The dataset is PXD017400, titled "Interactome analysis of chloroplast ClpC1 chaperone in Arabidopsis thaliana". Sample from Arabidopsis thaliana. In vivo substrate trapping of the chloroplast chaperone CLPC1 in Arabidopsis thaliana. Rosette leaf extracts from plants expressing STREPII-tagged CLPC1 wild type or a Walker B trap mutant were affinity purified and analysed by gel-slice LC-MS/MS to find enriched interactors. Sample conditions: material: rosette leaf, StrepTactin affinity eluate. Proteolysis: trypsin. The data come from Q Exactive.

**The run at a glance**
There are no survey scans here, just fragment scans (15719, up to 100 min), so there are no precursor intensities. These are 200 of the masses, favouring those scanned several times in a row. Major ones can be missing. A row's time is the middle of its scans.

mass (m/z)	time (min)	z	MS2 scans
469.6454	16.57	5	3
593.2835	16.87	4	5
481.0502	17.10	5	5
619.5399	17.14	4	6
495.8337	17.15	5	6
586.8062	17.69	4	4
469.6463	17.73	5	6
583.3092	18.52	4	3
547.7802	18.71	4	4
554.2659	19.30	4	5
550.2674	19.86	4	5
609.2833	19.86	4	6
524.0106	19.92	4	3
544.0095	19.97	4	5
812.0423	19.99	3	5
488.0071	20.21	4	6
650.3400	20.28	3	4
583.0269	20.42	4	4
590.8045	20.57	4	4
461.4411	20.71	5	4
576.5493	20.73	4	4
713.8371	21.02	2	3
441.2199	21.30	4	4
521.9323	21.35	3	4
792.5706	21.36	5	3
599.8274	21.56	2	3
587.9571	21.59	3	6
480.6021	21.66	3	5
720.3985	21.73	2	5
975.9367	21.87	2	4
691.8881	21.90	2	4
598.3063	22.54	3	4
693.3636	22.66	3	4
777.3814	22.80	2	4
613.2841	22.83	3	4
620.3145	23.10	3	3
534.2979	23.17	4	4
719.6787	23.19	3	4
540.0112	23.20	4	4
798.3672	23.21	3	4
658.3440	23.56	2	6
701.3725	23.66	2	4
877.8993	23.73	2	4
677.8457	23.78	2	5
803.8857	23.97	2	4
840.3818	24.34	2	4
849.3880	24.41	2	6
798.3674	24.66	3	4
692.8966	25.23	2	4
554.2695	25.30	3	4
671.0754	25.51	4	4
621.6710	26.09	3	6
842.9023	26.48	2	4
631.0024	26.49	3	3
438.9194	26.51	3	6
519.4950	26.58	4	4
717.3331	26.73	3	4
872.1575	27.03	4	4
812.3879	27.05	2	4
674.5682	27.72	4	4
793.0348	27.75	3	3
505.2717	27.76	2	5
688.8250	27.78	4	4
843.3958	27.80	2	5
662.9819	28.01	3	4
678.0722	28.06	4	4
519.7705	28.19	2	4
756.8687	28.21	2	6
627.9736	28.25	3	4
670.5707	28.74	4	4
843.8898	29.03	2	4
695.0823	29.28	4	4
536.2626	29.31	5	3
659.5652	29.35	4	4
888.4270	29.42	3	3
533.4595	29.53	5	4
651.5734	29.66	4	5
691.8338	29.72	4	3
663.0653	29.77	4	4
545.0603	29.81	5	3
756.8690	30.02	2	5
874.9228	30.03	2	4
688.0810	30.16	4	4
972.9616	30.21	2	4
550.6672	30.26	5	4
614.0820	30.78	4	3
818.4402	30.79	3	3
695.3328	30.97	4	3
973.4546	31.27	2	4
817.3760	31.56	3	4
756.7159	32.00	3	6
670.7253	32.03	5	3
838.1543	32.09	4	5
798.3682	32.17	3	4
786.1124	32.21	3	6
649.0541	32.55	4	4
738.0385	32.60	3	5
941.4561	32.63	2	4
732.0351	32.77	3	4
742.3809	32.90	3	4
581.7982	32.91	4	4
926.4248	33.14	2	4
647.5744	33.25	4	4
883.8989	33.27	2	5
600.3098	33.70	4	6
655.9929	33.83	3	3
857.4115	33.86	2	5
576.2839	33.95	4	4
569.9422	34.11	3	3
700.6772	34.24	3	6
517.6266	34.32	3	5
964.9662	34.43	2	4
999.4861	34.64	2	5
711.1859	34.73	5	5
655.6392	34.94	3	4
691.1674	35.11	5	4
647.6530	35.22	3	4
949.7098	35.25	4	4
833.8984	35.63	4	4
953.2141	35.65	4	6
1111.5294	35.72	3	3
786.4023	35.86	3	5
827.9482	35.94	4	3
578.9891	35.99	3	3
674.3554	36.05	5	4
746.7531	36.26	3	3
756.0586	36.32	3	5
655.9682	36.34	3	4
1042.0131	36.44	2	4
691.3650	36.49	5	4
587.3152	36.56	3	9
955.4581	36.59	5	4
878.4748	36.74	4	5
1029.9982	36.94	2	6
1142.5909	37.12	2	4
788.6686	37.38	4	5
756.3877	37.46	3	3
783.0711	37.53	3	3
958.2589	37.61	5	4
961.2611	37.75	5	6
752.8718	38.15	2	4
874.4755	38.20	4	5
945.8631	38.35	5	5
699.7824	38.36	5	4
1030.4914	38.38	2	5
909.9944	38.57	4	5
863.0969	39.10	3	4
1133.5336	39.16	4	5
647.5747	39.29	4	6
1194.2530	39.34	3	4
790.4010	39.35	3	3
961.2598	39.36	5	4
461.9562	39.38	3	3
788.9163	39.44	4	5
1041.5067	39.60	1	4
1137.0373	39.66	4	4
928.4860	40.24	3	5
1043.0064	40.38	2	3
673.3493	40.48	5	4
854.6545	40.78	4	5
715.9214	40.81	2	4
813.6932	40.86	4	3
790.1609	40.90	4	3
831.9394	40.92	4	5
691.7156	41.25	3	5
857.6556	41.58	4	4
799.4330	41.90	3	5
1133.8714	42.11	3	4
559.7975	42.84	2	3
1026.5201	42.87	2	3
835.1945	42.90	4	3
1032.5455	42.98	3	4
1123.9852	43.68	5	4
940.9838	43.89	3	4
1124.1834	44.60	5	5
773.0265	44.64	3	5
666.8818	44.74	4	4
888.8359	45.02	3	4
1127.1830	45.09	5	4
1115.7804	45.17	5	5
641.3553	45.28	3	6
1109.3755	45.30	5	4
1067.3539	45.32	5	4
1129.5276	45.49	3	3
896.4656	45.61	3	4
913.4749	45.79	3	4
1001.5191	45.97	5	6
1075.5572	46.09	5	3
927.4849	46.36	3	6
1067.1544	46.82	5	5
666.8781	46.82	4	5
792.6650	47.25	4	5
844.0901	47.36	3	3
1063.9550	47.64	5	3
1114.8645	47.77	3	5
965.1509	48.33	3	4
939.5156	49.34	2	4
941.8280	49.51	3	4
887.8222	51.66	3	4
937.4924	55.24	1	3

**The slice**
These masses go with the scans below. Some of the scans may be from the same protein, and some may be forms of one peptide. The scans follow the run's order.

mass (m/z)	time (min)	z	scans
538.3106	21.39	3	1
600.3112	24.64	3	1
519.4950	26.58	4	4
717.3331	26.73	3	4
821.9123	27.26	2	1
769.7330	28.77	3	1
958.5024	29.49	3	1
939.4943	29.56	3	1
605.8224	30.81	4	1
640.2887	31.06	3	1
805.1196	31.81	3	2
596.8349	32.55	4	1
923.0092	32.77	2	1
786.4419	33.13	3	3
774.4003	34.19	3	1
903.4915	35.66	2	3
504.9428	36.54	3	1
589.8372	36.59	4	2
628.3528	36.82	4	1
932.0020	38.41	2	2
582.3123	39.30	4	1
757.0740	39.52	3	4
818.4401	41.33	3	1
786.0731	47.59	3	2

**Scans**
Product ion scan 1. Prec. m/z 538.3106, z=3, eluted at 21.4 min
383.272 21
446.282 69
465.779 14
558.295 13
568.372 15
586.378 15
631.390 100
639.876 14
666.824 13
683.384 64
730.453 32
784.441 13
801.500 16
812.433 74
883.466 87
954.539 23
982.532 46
Proposed sequence: RIIGQDEAVK(cam)AISR, unlikely
From: Chaperone protein ClpC1, chloroplastic (CLPC1, Q9FI56), if the peptide is right
Peak identities:
mz,ion
383.27,b3
465.78,y8++
631.39,y5
683.38,b6
730.45,y6
801.50,y7
812.43,b7
883.47,b8
954.54,a9
982.53,b9

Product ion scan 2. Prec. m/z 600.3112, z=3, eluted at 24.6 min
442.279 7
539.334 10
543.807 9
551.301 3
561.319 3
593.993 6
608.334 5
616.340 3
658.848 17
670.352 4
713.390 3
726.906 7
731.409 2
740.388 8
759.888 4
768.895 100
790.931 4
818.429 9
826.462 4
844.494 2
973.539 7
Proposed sequence: YVGYTEGGQLTEAVRR, confident
From: Chaperone protein ClpC1, chloroplastic (CLPC1, Q9FI56) (or a close relative)
Peak identities:
mz,ion
543.81,y10++
608.33,y11++
658.85,y12++
731.41,y6
740.39,y13++
759.89,y14-H2O++
768.90,y14++
818.43,y15++
844.49,y7

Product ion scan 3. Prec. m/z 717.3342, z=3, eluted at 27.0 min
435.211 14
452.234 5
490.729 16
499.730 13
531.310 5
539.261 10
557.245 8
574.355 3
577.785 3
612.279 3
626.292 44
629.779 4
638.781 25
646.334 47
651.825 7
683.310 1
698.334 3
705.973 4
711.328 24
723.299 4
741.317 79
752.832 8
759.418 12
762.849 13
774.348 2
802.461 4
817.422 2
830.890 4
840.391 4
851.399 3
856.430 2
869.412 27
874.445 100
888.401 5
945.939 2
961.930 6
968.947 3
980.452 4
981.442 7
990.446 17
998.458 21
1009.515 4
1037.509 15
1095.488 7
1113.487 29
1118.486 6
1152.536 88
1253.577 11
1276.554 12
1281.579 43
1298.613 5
Proposed sequence: (cam)-RIGFDLDYDEKDSSYNR, likely; else RIGFD(cam)LDYDEKDSSYNR, unlikely
From: Chaperone protein ClpC1, chloroplastic (CLPC1, Q9FI56), if the peptide is right
Peak identities for the first candidate:
mz,ion
435.21,y7++
490.73,y8-H2O++
499.73,y8++
531.31,b4
539.26,y4
557.25,y9++
626.29,y5
629.78,y10-H2O++
638.78,y10++
646.33,b5
711.33,p-H2O+++
723.30,y6-H2O
741.32,y6
752.83,y12++
759.42,b6
762.85,b12++
851.40,y7-H2O
856.43,b7-H2O
869.41,y7
874.45,b7
968.95,y16++
980.45,y8-H2O
981.44,y8-NH3
998.46,y8
1009.52,a8
1037.51,b8
1095.49,y9-H2O
1113.49,y9
1152.54,b9
1253.58,a10
1276.55,y10
1281.58,b10

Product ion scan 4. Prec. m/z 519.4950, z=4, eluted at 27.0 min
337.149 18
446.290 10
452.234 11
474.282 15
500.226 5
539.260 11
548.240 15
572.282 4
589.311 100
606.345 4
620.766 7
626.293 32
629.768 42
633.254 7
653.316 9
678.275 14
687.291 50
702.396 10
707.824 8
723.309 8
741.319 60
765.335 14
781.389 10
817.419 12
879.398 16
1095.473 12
Proposed sequence: RIGFDLDYD(-h2o)EKDSSYNR, possible; else RIGFDLDYDE(-h2o)KDSSYNR, unlikely
From: Chaperone protein ClpC1, chloroplastic (CLPC1, Q9FI56)
Peak identities for the first candidate:
mz,ion
446.29,a4
452.23,y3
474.28,b4
539.26,y4
548.24,y9++
572.28,b5-NH3
589.31,b5
620.77,y10-H2O++
626.29,y5
629.77,y10++
678.28,y11-H2O++
687.29,y11++
702.40,b6
723.31,y6-H2O
741.32,y6
817.42,b7
1095.47,y9

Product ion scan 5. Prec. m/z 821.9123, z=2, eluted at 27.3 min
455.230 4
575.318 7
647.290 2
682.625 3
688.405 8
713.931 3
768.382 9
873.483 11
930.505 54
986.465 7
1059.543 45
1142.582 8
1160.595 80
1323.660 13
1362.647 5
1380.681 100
Proposed sequence: YVGYTEGGQLTEAVR, confident
From: Chaperone protein ClpC1, chloroplastic (CLPC1, Q9FI56) (or a close relative)
Peak identities:
mz,ion
575.32,y5
688.41,y6
873.48,y8
930.51,y9
1059.54,y10
1142.58,y11-H2O
1160.60,y11
1323.66,y12
1380.68,y13

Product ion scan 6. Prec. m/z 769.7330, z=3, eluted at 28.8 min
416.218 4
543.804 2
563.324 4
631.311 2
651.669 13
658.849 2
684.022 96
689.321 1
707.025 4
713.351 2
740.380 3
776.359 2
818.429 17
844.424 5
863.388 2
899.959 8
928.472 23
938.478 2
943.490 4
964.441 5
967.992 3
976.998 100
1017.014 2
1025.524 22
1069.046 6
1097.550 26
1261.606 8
Compared with scan 2, this peptide measures about 508.27 Da heavier. Recurring here: scan 2's y10++, y12++, y13++ and y15++.
Proposed sequence: IGSPPGYVGYTEGGQLTEAVRR, probable
From: Chaperone protein ClpC1, chloroplastic (CLPC1, Q9FI56) (or a close relative)
Peak identities:
mz,ion
543.80,y10++
658.85,y12++
684.02,y19+++
740.38,y13++
818.43,y15++
899.96,y16++
928.47,y17++
967.99,y18-H2O++
977.00,y18++
1017.01,y19-NH3++
1025.52,y19++
1069.05,y20++
1097.55,y21++

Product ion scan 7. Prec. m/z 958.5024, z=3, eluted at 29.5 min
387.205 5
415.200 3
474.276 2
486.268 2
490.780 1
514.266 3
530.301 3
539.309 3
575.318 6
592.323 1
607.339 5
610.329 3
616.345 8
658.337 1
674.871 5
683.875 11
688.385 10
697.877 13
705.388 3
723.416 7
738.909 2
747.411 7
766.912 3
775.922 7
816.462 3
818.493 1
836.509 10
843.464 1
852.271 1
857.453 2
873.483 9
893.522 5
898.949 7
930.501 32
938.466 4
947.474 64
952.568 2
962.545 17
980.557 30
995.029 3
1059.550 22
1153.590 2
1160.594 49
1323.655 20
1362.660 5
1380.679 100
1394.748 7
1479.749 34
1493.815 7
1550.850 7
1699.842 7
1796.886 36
Proposed sequence: (cam)-HTVSKLIGSPPGYVGYTEGGQLTEAVR, unlikely; else HTVSK(cam)LIGSPPGYVGYTEGGQLTEAVR, unlikely; else H(cam)TVSKLIGSPPGYVGYTEGGQLTEAVR, unlikely
From: Chaperone protein ClpC1, chloroplastic (CLPC1, Q9FI56) (or a close relative), if the peptide is right
Peak identities for the first candidate:
mz,ion
415.20,internal PPGY
490.78,b9++
514.27,internal PPGYV
530.30,b10-H2O++
539.31,b10++
575.32,y5
592.32,b5-H2O
607.34,b12-H2O++
610.33,b5
616.35,b12++
697.88,b13++
723.42,b6
747.41,b14++
766.91,b15-H2O++
775.92,b15++
816.46,y7
818.49,b7-H2O
836.51,b7
857.45,b16++
873.48,y8
893.52,b8
898.95,y17++
930.50,y9
938.47,y18-H2O++
947.47,y18++
962.55,b9-H2O
980.56,b9
1059.55,y10
1160.59,y11
1323.66,y12
1362.66,y13-H2O
1380.68,y13
1394.75,b13
1479.75,y14
1493.82,b14
1550.85,b15
1699.84,y16
1796.89,y17

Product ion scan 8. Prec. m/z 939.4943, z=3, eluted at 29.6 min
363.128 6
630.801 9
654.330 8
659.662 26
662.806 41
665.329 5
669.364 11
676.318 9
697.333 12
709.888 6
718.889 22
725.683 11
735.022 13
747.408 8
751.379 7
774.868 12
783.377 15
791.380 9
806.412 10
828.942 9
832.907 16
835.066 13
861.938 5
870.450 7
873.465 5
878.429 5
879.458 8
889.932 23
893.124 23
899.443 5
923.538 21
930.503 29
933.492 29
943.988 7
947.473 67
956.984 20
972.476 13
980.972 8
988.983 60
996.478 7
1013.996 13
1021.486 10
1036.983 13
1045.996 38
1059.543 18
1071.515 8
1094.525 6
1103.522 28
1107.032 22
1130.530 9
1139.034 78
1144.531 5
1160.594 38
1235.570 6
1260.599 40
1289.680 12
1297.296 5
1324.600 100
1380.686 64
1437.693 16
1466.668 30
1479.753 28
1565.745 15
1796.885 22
Relative to scan 5, this peptide measures about 1173.65 Da heavier. Recurring here: scan 5's y9, y10, y11 and y13.
Proposed sequence: HTVSKLIGSPPGYVGYTEGGQLTEAVR, probable
From: Chaperone protein ClpC1, chloroplastic (CLPC1, Q9FI56) (or a close relative)
Peak identities:
mz,ion
669.36,b13++
709.89,b14-H2O++
747.41,b15++
828.94,b16++
870.45,b17-H2O++
879.46,b17++
889.93,y17-H2O++
923.54,b9
930.50,y9
933.49,p-H2O+++
943.99,b18++
947.47,y18++
1059.54,y10
1160.59,y11
1289.68,y25++
1380.69,y13
1479.75,y14
1796.89,y17

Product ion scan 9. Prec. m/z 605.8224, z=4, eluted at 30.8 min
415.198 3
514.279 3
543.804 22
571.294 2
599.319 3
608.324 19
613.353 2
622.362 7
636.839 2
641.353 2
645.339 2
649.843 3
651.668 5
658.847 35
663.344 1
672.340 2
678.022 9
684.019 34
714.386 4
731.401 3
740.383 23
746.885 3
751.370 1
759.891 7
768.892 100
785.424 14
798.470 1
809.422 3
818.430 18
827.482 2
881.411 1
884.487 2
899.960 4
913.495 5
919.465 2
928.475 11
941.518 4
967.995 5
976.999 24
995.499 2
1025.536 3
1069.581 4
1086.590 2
Compared with scan 6, this peptide measures about 113.08 Da heavier. Shared peaks include scan 6's y12++, y13++, y15++, y16++, y17++, y18++, y19++ and y19+++.
Proposed sequence: LIGSPPGYVGYTEGGQLTEAVRR, probable
From: Chaperone protein ClpC1, chloroplastic (CLPC1, Q9FI56) (or a close relative)
Peak identities:
mz,ion
415.20,internal PPGY
543.80,y10++
599.32,y11-H2O++
608.32,y11++
613.35,y5-NH3
622.36,b7
649.84,y12-H2O++
651.67,y18+++
658.85,y12++
684.02,y19+++
714.39,y6-NH3
740.38,y13++
759.89,y14-H2O++
768.89,y14++
785.42,b8
809.42,y15-H2O++
818.43,y15++
827.48,y7-NH3
884.49,b9
899.96,y16++
919.47,y17-H2O++
928.48,y17++
941.52,b10
968.00,y18-H2O++
977.00,y18++
1025.54,y19++
1069.58,y10-NH3
1086.59,y10

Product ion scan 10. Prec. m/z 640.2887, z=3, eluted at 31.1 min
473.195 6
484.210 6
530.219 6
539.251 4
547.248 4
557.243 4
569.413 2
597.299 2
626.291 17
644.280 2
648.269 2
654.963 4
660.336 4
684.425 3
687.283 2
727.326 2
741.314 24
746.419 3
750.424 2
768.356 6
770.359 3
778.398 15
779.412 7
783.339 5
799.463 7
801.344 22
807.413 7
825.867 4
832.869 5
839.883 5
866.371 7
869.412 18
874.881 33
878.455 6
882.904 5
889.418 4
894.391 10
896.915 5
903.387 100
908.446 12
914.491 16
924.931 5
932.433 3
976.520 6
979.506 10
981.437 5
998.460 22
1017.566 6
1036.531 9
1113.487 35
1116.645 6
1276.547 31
Proposed sequence: IGFDLD(-h2o)YDEKDSSYNR, likely; else IGFD(-h2o)LDYDEKDSSYNR, unlikely
From: Chaperone protein ClpC1, chloroplastic (CLPC1, Q9FI56)
Peak identities for the first candidate:
mz,ion
539.25,y4
557.24,y9++
626.29,y5
687.28,y11++
741.31,y6
801.34,y13++
866.37,y14-NH3++
869.41,y7
874.88,y14++
894.39,y15-H2O++
903.39,y15++
981.44,y8-NH3
998.46,y8
1113.49,y9
1276.55,y10

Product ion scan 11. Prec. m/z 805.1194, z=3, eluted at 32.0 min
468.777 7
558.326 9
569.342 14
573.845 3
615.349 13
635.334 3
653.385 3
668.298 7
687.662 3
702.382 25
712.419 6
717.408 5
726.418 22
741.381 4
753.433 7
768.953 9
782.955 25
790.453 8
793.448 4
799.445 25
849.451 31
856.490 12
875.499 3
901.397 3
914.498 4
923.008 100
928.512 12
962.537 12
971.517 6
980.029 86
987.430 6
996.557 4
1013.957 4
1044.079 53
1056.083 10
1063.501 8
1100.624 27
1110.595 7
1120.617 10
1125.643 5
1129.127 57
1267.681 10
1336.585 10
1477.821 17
Proposed sequence: (cam)-VGLKNPNRPIASFIFSGPTGVGK, likely
From: Chaperone protein ClpC1, chloroplastic (CLPC1, Q9FI56) (or a close relative), if the peptide is right
Peak identities:
mz,ion
468.78,b8++
558.33,y6
569.34,b5
573.85,b10++
615.35,y7
702.38,y8
717.41,b13-H2O++
726.42,b13++
782.96,b14++
799.45,p-NH3+++
849.45,y9
856.49,b15++
914.50,y18-NH3++
923.01,y18++
928.51,b17++
962.54,y10
971.52,y19-NH3++
980.03,y19++
1044.08,y20++
1056.08,b20++
1100.62,y21++
1120.62,y22-NH3++
1129.13,y22++
1267.68,y13
1477.82,y15

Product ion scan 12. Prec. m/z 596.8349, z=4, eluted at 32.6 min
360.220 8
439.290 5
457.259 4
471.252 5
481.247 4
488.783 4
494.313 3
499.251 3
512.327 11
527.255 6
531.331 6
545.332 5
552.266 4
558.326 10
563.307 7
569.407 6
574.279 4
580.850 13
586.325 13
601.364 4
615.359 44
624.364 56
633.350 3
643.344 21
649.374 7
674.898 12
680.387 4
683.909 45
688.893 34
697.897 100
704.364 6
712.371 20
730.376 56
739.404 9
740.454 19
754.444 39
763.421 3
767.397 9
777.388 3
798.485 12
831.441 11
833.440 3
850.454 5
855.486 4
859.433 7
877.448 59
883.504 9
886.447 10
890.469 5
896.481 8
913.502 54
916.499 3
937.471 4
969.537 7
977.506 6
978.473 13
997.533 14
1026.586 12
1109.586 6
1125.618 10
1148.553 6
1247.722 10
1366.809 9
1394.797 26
Proposed sequence: VGLKNPNRPIASFIFSGPT(fo)GVGK, likely; else VGLKNPNRPIASFIFS(fo)GPTGVGK, unlikely
From: Chaperone protein ClpC1, chloroplastic (CLPC1, Q9FI56) (or a close relative)
Peak identities for the first candidate:
mz,ion
360.22,y4
471.25,y5-H2O
488.78,b9++
494.31,b5-H2O
512.33,b5
545.33,b10++
580.85,b11++
586.33,y6
615.36,b12-H2O++
624.36,b12++
643.34,y7
688.89,b13-H2O++
697.90,b13++
712.37,y8-H2O
730.38,y8
754.44,b14++
831.44,y16++
859.43,y9-H2O
877.45,y9
1247.72,b12
1366.81,a13
1394.80,b13

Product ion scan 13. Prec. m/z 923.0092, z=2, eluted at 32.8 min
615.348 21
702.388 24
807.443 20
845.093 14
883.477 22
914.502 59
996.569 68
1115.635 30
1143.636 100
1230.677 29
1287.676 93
Proposed sequence: PNRPIASFIFSGPTGVGK, probable
From: Chaperone protein ClpC1, chloroplastic (CLPC1, Q9FI56) (or a close relative)
Peak identities:
mz,ion
615.35,y7
702.39,y8
883.48,b8
914.50,p-NH3++
996.57,b9
1115.64,a10
1143.64,b10
1230.68,b11
1287.68,b12

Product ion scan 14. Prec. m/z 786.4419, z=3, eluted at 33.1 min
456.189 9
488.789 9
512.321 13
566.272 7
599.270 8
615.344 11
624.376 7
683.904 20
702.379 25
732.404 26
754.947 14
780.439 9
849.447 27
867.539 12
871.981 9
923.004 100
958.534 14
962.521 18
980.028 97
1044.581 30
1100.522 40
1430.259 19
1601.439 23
Proposed sequence: VGLKNPNRPIASFIFSGPTGVGK picked at isotope +1, likely; else VGLKN(deam)PNRPIASFIFSGPTGVGK, unlikely
From: Chaperone protein ClpC1, chloroplastic (CLPC1, Q9FI56) (or a close relative), if the peptide is right
Peak identities for the first candidate:
mz,ion
488.79,b9++
512.32,b5
615.34,y7
702.38,y8
780.44,p-NH3+++
849.45,y9
923.00,y18++
962.52,y10
980.03,y19++

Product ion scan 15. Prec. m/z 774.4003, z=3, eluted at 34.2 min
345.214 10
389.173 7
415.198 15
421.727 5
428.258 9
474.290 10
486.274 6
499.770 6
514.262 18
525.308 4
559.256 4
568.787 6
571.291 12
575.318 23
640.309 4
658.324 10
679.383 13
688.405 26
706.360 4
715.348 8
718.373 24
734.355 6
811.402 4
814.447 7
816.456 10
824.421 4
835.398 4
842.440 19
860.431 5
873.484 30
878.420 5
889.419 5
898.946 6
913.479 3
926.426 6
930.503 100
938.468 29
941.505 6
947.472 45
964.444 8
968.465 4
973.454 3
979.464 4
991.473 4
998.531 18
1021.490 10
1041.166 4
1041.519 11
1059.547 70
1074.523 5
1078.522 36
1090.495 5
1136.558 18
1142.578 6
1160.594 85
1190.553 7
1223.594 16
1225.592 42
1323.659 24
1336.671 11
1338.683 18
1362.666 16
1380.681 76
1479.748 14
Compared with scan 8, the neutral mass is about 495.28 Da lighter. Shared peaks include that scan's y9, y10, y11, y13, y14 and y18++. Moved by the same mass: scan 8's b9 to 428.26 (b4 here).
Proposed sequence: (cam)-LIGSPPGYVGYTEGGQLTEAVR, possible
From: Chaperone protein ClpC1, chloroplastic (CLPC1, Q9FI56) (or a close relative), if the peptide is right
Peak identities:
mz,ion
415.20,internal PPGY
428.26,b4
525.31,b5
571.29,internal PPGYVG
575.32,y5
679.38,b7
688.41,y6
814.45,a8
816.46,y7
824.42,b8-H2O
842.44,b8
873.48,y8
898.95,y17++
913.48,y9-NH3
930.50,y9
938.47,y18-H2O++
941.51,b9
947.47,y18++
998.53,b10
1041.52,y10-H2O
1059.55,y10
1142.58,y11-H2O
1160.59,y11
1323.66,y12
1362.67,y13-H2O
1380.68,y13
1479.75,y14

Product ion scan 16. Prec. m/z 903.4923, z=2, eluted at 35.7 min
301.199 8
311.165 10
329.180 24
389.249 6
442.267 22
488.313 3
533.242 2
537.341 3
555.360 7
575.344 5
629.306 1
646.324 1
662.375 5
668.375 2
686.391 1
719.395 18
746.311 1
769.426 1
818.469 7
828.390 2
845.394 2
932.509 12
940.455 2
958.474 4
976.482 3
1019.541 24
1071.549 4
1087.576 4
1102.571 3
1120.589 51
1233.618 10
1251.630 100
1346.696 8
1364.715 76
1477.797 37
Proposed sequence: NTLLIMTSNVGSSVIEK, confident
From: Chaperone protein ClpC1, chloroplastic (CLPC1, Q9FI56) (or a close relative)
Peak identities:
mz,ion
329.18,b3
442.27,b4
488.31,y4
537.34,b5-H2O
575.34,y5
662.38,y6
686.39,b6
719.40,y7
769.43,b7-H2O
818.47,y8
932.51,y9
1019.54,y10
1087.58,b10
1102.57,y11-H2O
1120.59,y11
1233.62,y12-H2O
1251.63,y12
1346.70,y13-H2O
1364.72,y13
1477.80,y14

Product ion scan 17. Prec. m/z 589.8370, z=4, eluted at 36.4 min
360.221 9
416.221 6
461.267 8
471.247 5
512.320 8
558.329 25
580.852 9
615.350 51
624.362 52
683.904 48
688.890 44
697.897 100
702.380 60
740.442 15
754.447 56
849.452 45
Proposed sequence: VGLKNPNRPIASFIFSGPTGVGK, probable
From: Chaperone protein ClpC1, chloroplastic (CLPC1, Q9FI56) (or a close relative)
Peak identities:
mz,ion
360.22,y4
416.22,y9-H2O++
461.27,y5
512.32,b5
558.33,y6
580.85,b11++
615.35,y7
624.36,b12++
688.89,b13-H2O++
697.90,b13++
702.38,y8
754.45,b14++
849.45,y9

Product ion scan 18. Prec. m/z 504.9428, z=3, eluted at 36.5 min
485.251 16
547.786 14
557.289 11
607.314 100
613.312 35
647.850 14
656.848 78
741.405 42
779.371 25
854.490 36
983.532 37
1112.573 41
Proposed sequence: SLVTEELKQYFR, confident
From: Chaperone protein ClpC1, chloroplastic (CLPC1, Q9FI56) (or a close relative)
Peak identities:
mz,ion
485.25,y3
547.79,y8-H2O++
607.31,y9++
613.31,y4
656.85,y10++
741.41,y5
854.49,y6
983.53,y7
1112.57,y8

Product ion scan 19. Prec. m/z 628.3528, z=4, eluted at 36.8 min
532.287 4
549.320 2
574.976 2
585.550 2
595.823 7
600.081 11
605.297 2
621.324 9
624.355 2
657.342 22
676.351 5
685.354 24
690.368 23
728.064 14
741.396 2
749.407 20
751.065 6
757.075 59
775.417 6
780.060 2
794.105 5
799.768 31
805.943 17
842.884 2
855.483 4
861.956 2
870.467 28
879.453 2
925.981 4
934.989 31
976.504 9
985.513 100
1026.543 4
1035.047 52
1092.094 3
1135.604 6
Proposed sequence: IKSLVTEELKQYFRPEFLNR, confident
From: Chaperone protein ClpC1, chloroplastic (CLPC1, Q9FI56) (or a close relative)
Peak identities:
mz,ion
532.29,y4-NH3
549.32,y4
600.08,y19++++
621.32,y9++
657.34,y15+++
676.35,y10-H2O++
685.35,y10++
690.37,y16+++
728.06,y17+++
749.41,y11++
757.08,y18+++
775.42,y6
799.77,y19+++
805.94,y12++
861.96,y13-NH3++
870.47,y13++
925.98,y14-H2O++
934.99,y14++
976.50,y15-H2O++
985.51,y15++
1026.54,y16-NH3++
1035.05,y16++

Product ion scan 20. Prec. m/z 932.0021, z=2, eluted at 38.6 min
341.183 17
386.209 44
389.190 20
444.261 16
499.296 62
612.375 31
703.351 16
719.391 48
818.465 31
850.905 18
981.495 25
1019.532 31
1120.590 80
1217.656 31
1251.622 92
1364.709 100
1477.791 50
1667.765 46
Proposed sequence: (cam)-NTLLIMTSNVGSSVIEK, possible
From: Chaperone protein ClpC1, chloroplastic (CLPC1, Q9FI56) (or a close relative), if the peptide is right
Peak identities:
mz,ion
386.21,b3
499.30,b4
612.38,b5
719.39,y7
818.47,y8
1019.53,y10
1120.59,y11
1251.62,y12
1364.71,y13
1477.79,y14

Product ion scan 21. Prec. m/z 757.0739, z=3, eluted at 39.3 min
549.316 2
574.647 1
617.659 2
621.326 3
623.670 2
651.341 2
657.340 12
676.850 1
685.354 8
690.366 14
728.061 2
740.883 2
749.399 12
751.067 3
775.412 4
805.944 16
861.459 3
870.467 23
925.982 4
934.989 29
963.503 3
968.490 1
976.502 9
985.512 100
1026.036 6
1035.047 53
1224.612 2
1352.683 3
Against scan 19, the neutral mass is about 241.18 Da lighter. Recurring here: that scan's y12++, y13++, y14++, y15++, y15+++, y16++, y16+++ and y17+++.
Proposed sequence: SLVTEELKQYFRPEFLNR, confident
From: Chaperone protein ClpC1, chloroplastic (CLPC1, Q9FI56) (or a close relative)
Peak identities:
mz,ion
549.32,y4
621.33,y9++
657.34,y15+++
685.35,y10++
690.37,y16+++
728.06,y17+++
749.40,y11++
751.07,p-H2O+++
775.41,y6
805.94,y12++
861.46,y13-H2O++
870.47,y13++
934.99,y14++
976.50,y15-H2O++
985.51,y15++
1026.04,y16-H2O++
1035.05,y16++
1224.61,y9-NH3
1352.68,y10-NH3

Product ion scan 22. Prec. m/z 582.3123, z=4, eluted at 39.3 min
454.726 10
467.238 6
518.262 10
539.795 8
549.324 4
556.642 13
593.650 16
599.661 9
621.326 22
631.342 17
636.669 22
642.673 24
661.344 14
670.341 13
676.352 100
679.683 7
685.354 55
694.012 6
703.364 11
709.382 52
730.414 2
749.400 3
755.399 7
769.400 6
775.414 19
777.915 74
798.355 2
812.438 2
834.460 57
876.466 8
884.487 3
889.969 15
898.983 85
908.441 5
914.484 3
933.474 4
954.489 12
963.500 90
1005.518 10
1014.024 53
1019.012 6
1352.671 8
Relative to scan 21, this peptide measures about 57.02 Da heavier. Recurring here: that scan's y4, y6, y9++ and y10++. Moved by the same mass, divided by the ion's charge: scan 21's y11++ to 777.92, y12++ to 834.46, y13++ to 898.98, y14++ to 963.50, y15++ to 1014.02.
Proposed sequence: SLVTEELK(cam)QYFRPEFLNR, likely
From: Chaperone protein ClpC1, chloroplastic (CLPC1, Q9FI56) (or a close relative), if the peptide is right
Peak identities:
mz,ion
539.80,y8++
549.32,y4
556.64,y12+++
599.66,y13+++
621.33,y9++
642.67,y14+++
661.34,y5-NH3
676.35,y15+++
685.35,y10++
709.38,y16+++
769.40,y11-NH3++
775.41,y6
777.92,y11++
834.46,y12++
889.97,y13-H2O++
898.98,y13++
914.48,y7-NH3
954.49,b15-NH3++
963.50,y14++
1005.52,y15-NH3++
1014.02,y15++
1352.67,y10-NH3

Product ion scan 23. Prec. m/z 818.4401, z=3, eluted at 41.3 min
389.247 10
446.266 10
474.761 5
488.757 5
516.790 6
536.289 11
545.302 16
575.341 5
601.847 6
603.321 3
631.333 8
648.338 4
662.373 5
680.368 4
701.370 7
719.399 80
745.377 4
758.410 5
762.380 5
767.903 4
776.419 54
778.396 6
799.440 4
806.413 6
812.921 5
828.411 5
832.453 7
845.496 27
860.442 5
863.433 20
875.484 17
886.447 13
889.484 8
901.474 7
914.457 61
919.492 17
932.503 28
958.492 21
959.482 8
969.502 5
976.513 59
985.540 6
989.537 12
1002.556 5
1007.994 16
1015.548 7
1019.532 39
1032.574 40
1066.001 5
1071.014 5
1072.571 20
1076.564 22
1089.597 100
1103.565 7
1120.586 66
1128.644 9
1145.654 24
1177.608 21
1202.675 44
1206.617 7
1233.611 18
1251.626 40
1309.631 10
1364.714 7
Proposed sequence: TVDFK(cam)NTLLIMTSNVGSSVIEK, possible; else (cam)-TVDFKNTLLIMTSNVGSSVIEK, unlikely; else TVD(cam)FKNTLLIMTSNVGSSVIEK, unlikely
From: Chaperone protein ClpC1, chloroplastic (CLPC1, Q9FI56) (or a close relative), if the peptide is right
Peak identities for the first candidate:
mz,ion
389.25,y3
488.76,b8++
536.29,b9-H2O++
545.30,b9++
575.34,y5
601.85,b10++
648.34,b5
662.37,y6
719.40,y7
762.38,b6
863.43,b7
932.50,y9
958.49,b8-H2O
959.48,b8-NH3
976.51,b8
1019.53,y10
1072.57,b9-NH3
1089.60,b9
1103.57,y11-NH3
1120.59,y11
1202.68,b10
1233.61,y12-H2O
1251.63,y12
1364.71,y13

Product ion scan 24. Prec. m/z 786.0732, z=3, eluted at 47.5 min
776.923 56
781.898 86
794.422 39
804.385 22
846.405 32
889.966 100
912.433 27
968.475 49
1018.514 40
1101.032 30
Proposed sequence: (pyro)-QYFRPEFLNRLDEMIVFR, probable
From: Chaperone protein ClpC1, chloroplastic (CLPC1, Q9FI56) (or a close relative)
Peak identities:
mz,ion
776.92,y12++
781.90,b12++
794.42,y6
846.41,b13++
889.97,y14++
968.48,b15++

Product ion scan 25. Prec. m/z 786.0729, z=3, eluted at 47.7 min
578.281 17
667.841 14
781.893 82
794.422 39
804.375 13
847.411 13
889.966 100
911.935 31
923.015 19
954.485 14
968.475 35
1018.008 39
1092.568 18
Same precursor as scan 24 and at about the same time. Shared peaks include that scan's b12++, b15++, y6 and y14++.
Proposed sequence: (pyro)-QYFRPEFLNRLDEMIVFR, probable
From: Chaperone protein ClpC1, chloroplastic (CLPC1, Q9FI56) (or a close relative)
Peak identities:
mz,ion
578.28,b4
667.84,b10++
781.89,b12++
794.42,y6
804.38,b6
889.97,y14++
911.94,b14++
968.48,b15++
1018.01,b16++

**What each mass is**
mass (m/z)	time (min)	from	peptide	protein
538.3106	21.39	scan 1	RIIGQDEAVK(cam)AISR (only a guess)	CLPC1, if the peptide is right
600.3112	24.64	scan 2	YVGYTEGGQLTEAVRR	CLPC1 (or a close relative)
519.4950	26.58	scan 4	RIGFDLDYD(-h2o)EKDSSYNR (site uncertain)	CLPC1
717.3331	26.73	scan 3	(cam)-RIGFDLDYDEKDSSYNR (uncertain)	CLPC1, if the peptide is right
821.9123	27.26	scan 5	YVGYTEGGQLTEAVR	CLPC1 (or a close relative)
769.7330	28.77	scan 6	IGSPPGYVGYTEGGQLTEAVRR	CLPC1 (or a close relative)
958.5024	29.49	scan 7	(cam)-HTVSKLIGSPPGYVGYTEGGQLTEAVR (only a guess)	CLPC1 (or a close relative), if the peptide is right
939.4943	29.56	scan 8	HTVSKLIGSPPGYVGYTEGGQLTEAVR	CLPC1 (or a close relative)
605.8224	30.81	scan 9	LIGSPPGYVGYTEGGQLTEAVRR	CLPC1 (or a close relative)
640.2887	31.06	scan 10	IGFDLD(-h2o)YDEKDSSYNR (site uncertain)	CLPC1
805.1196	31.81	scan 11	(cam)-VGLKNPNRPIASFIFSGPTGVGK (uncertain)	CLPC1 (or a close relative), if the peptide is right
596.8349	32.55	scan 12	VGLKNPNRPIASFIFSGPT(fo)GVGK (site uncertain)	CLPC1 (or a close relative)
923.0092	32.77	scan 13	PNRPIASFIFSGPTGVGK	CLPC1 (or a close relative)
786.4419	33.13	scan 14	VGLKNPNRPIASFIFSGPTGVGK picked at isotope +1 (uncertain)	CLPC1 (or a close relative), if the peptide is right
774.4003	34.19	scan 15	(cam)-LIGSPPGYVGYTEGGQLTEAVR (uncertain)	CLPC1 (or a close relative), if the peptide is right
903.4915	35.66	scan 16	NTLLIMTSNVGSSVIEK	CLPC1 (or a close relative)
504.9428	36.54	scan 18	SLVTEELKQYFR	CLPC1 (or a close relative)
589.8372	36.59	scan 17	VGLKNPNRPIASFIFSGPTGVGK	CLPC1 (or a close relative)
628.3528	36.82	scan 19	IKSLVTEELKQYFRPEFLNR	CLPC1 (or a close relative)
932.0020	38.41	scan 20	(cam)-NTLLIMTSNVGSSVIEK (only a guess)	CLPC1 (or a close relative), if the peptide is right
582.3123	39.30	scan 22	SLVTEELK(cam)QYFRPEFLNR (uncertain)	CLPC1 (or a close relative), if the peptide is right
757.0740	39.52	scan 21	SLVTEELKQYFRPEFLNR	CLPC1 (or a close relative)
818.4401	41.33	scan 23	TVDFK(cam)NTLLIMTSNVGSSVIEK (only a guess)	CLPC1 (or a close relative), if the peptide is right
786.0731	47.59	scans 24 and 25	(pyro)-QYFRPEFLNRLDEMIVFR	CLPC1 (or a close relative)

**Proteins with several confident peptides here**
- Scans 2, 4, 5, 6, 8, 9, 10, 12, 13, 16, 17, 18, 19, 21, 24 and 25: 14 peptides of Chaperone protein ClpC1, chloroplastic (CLPC1, Q9FI56). These scans cover residues 629-651, 681-708, 751-767 and 771-815 of its 929 residues. 12 of the peptides could also come from a close relative. Scans 1, 3, 7, 11, 14, 15, 20, 22 and 23 may belong here too.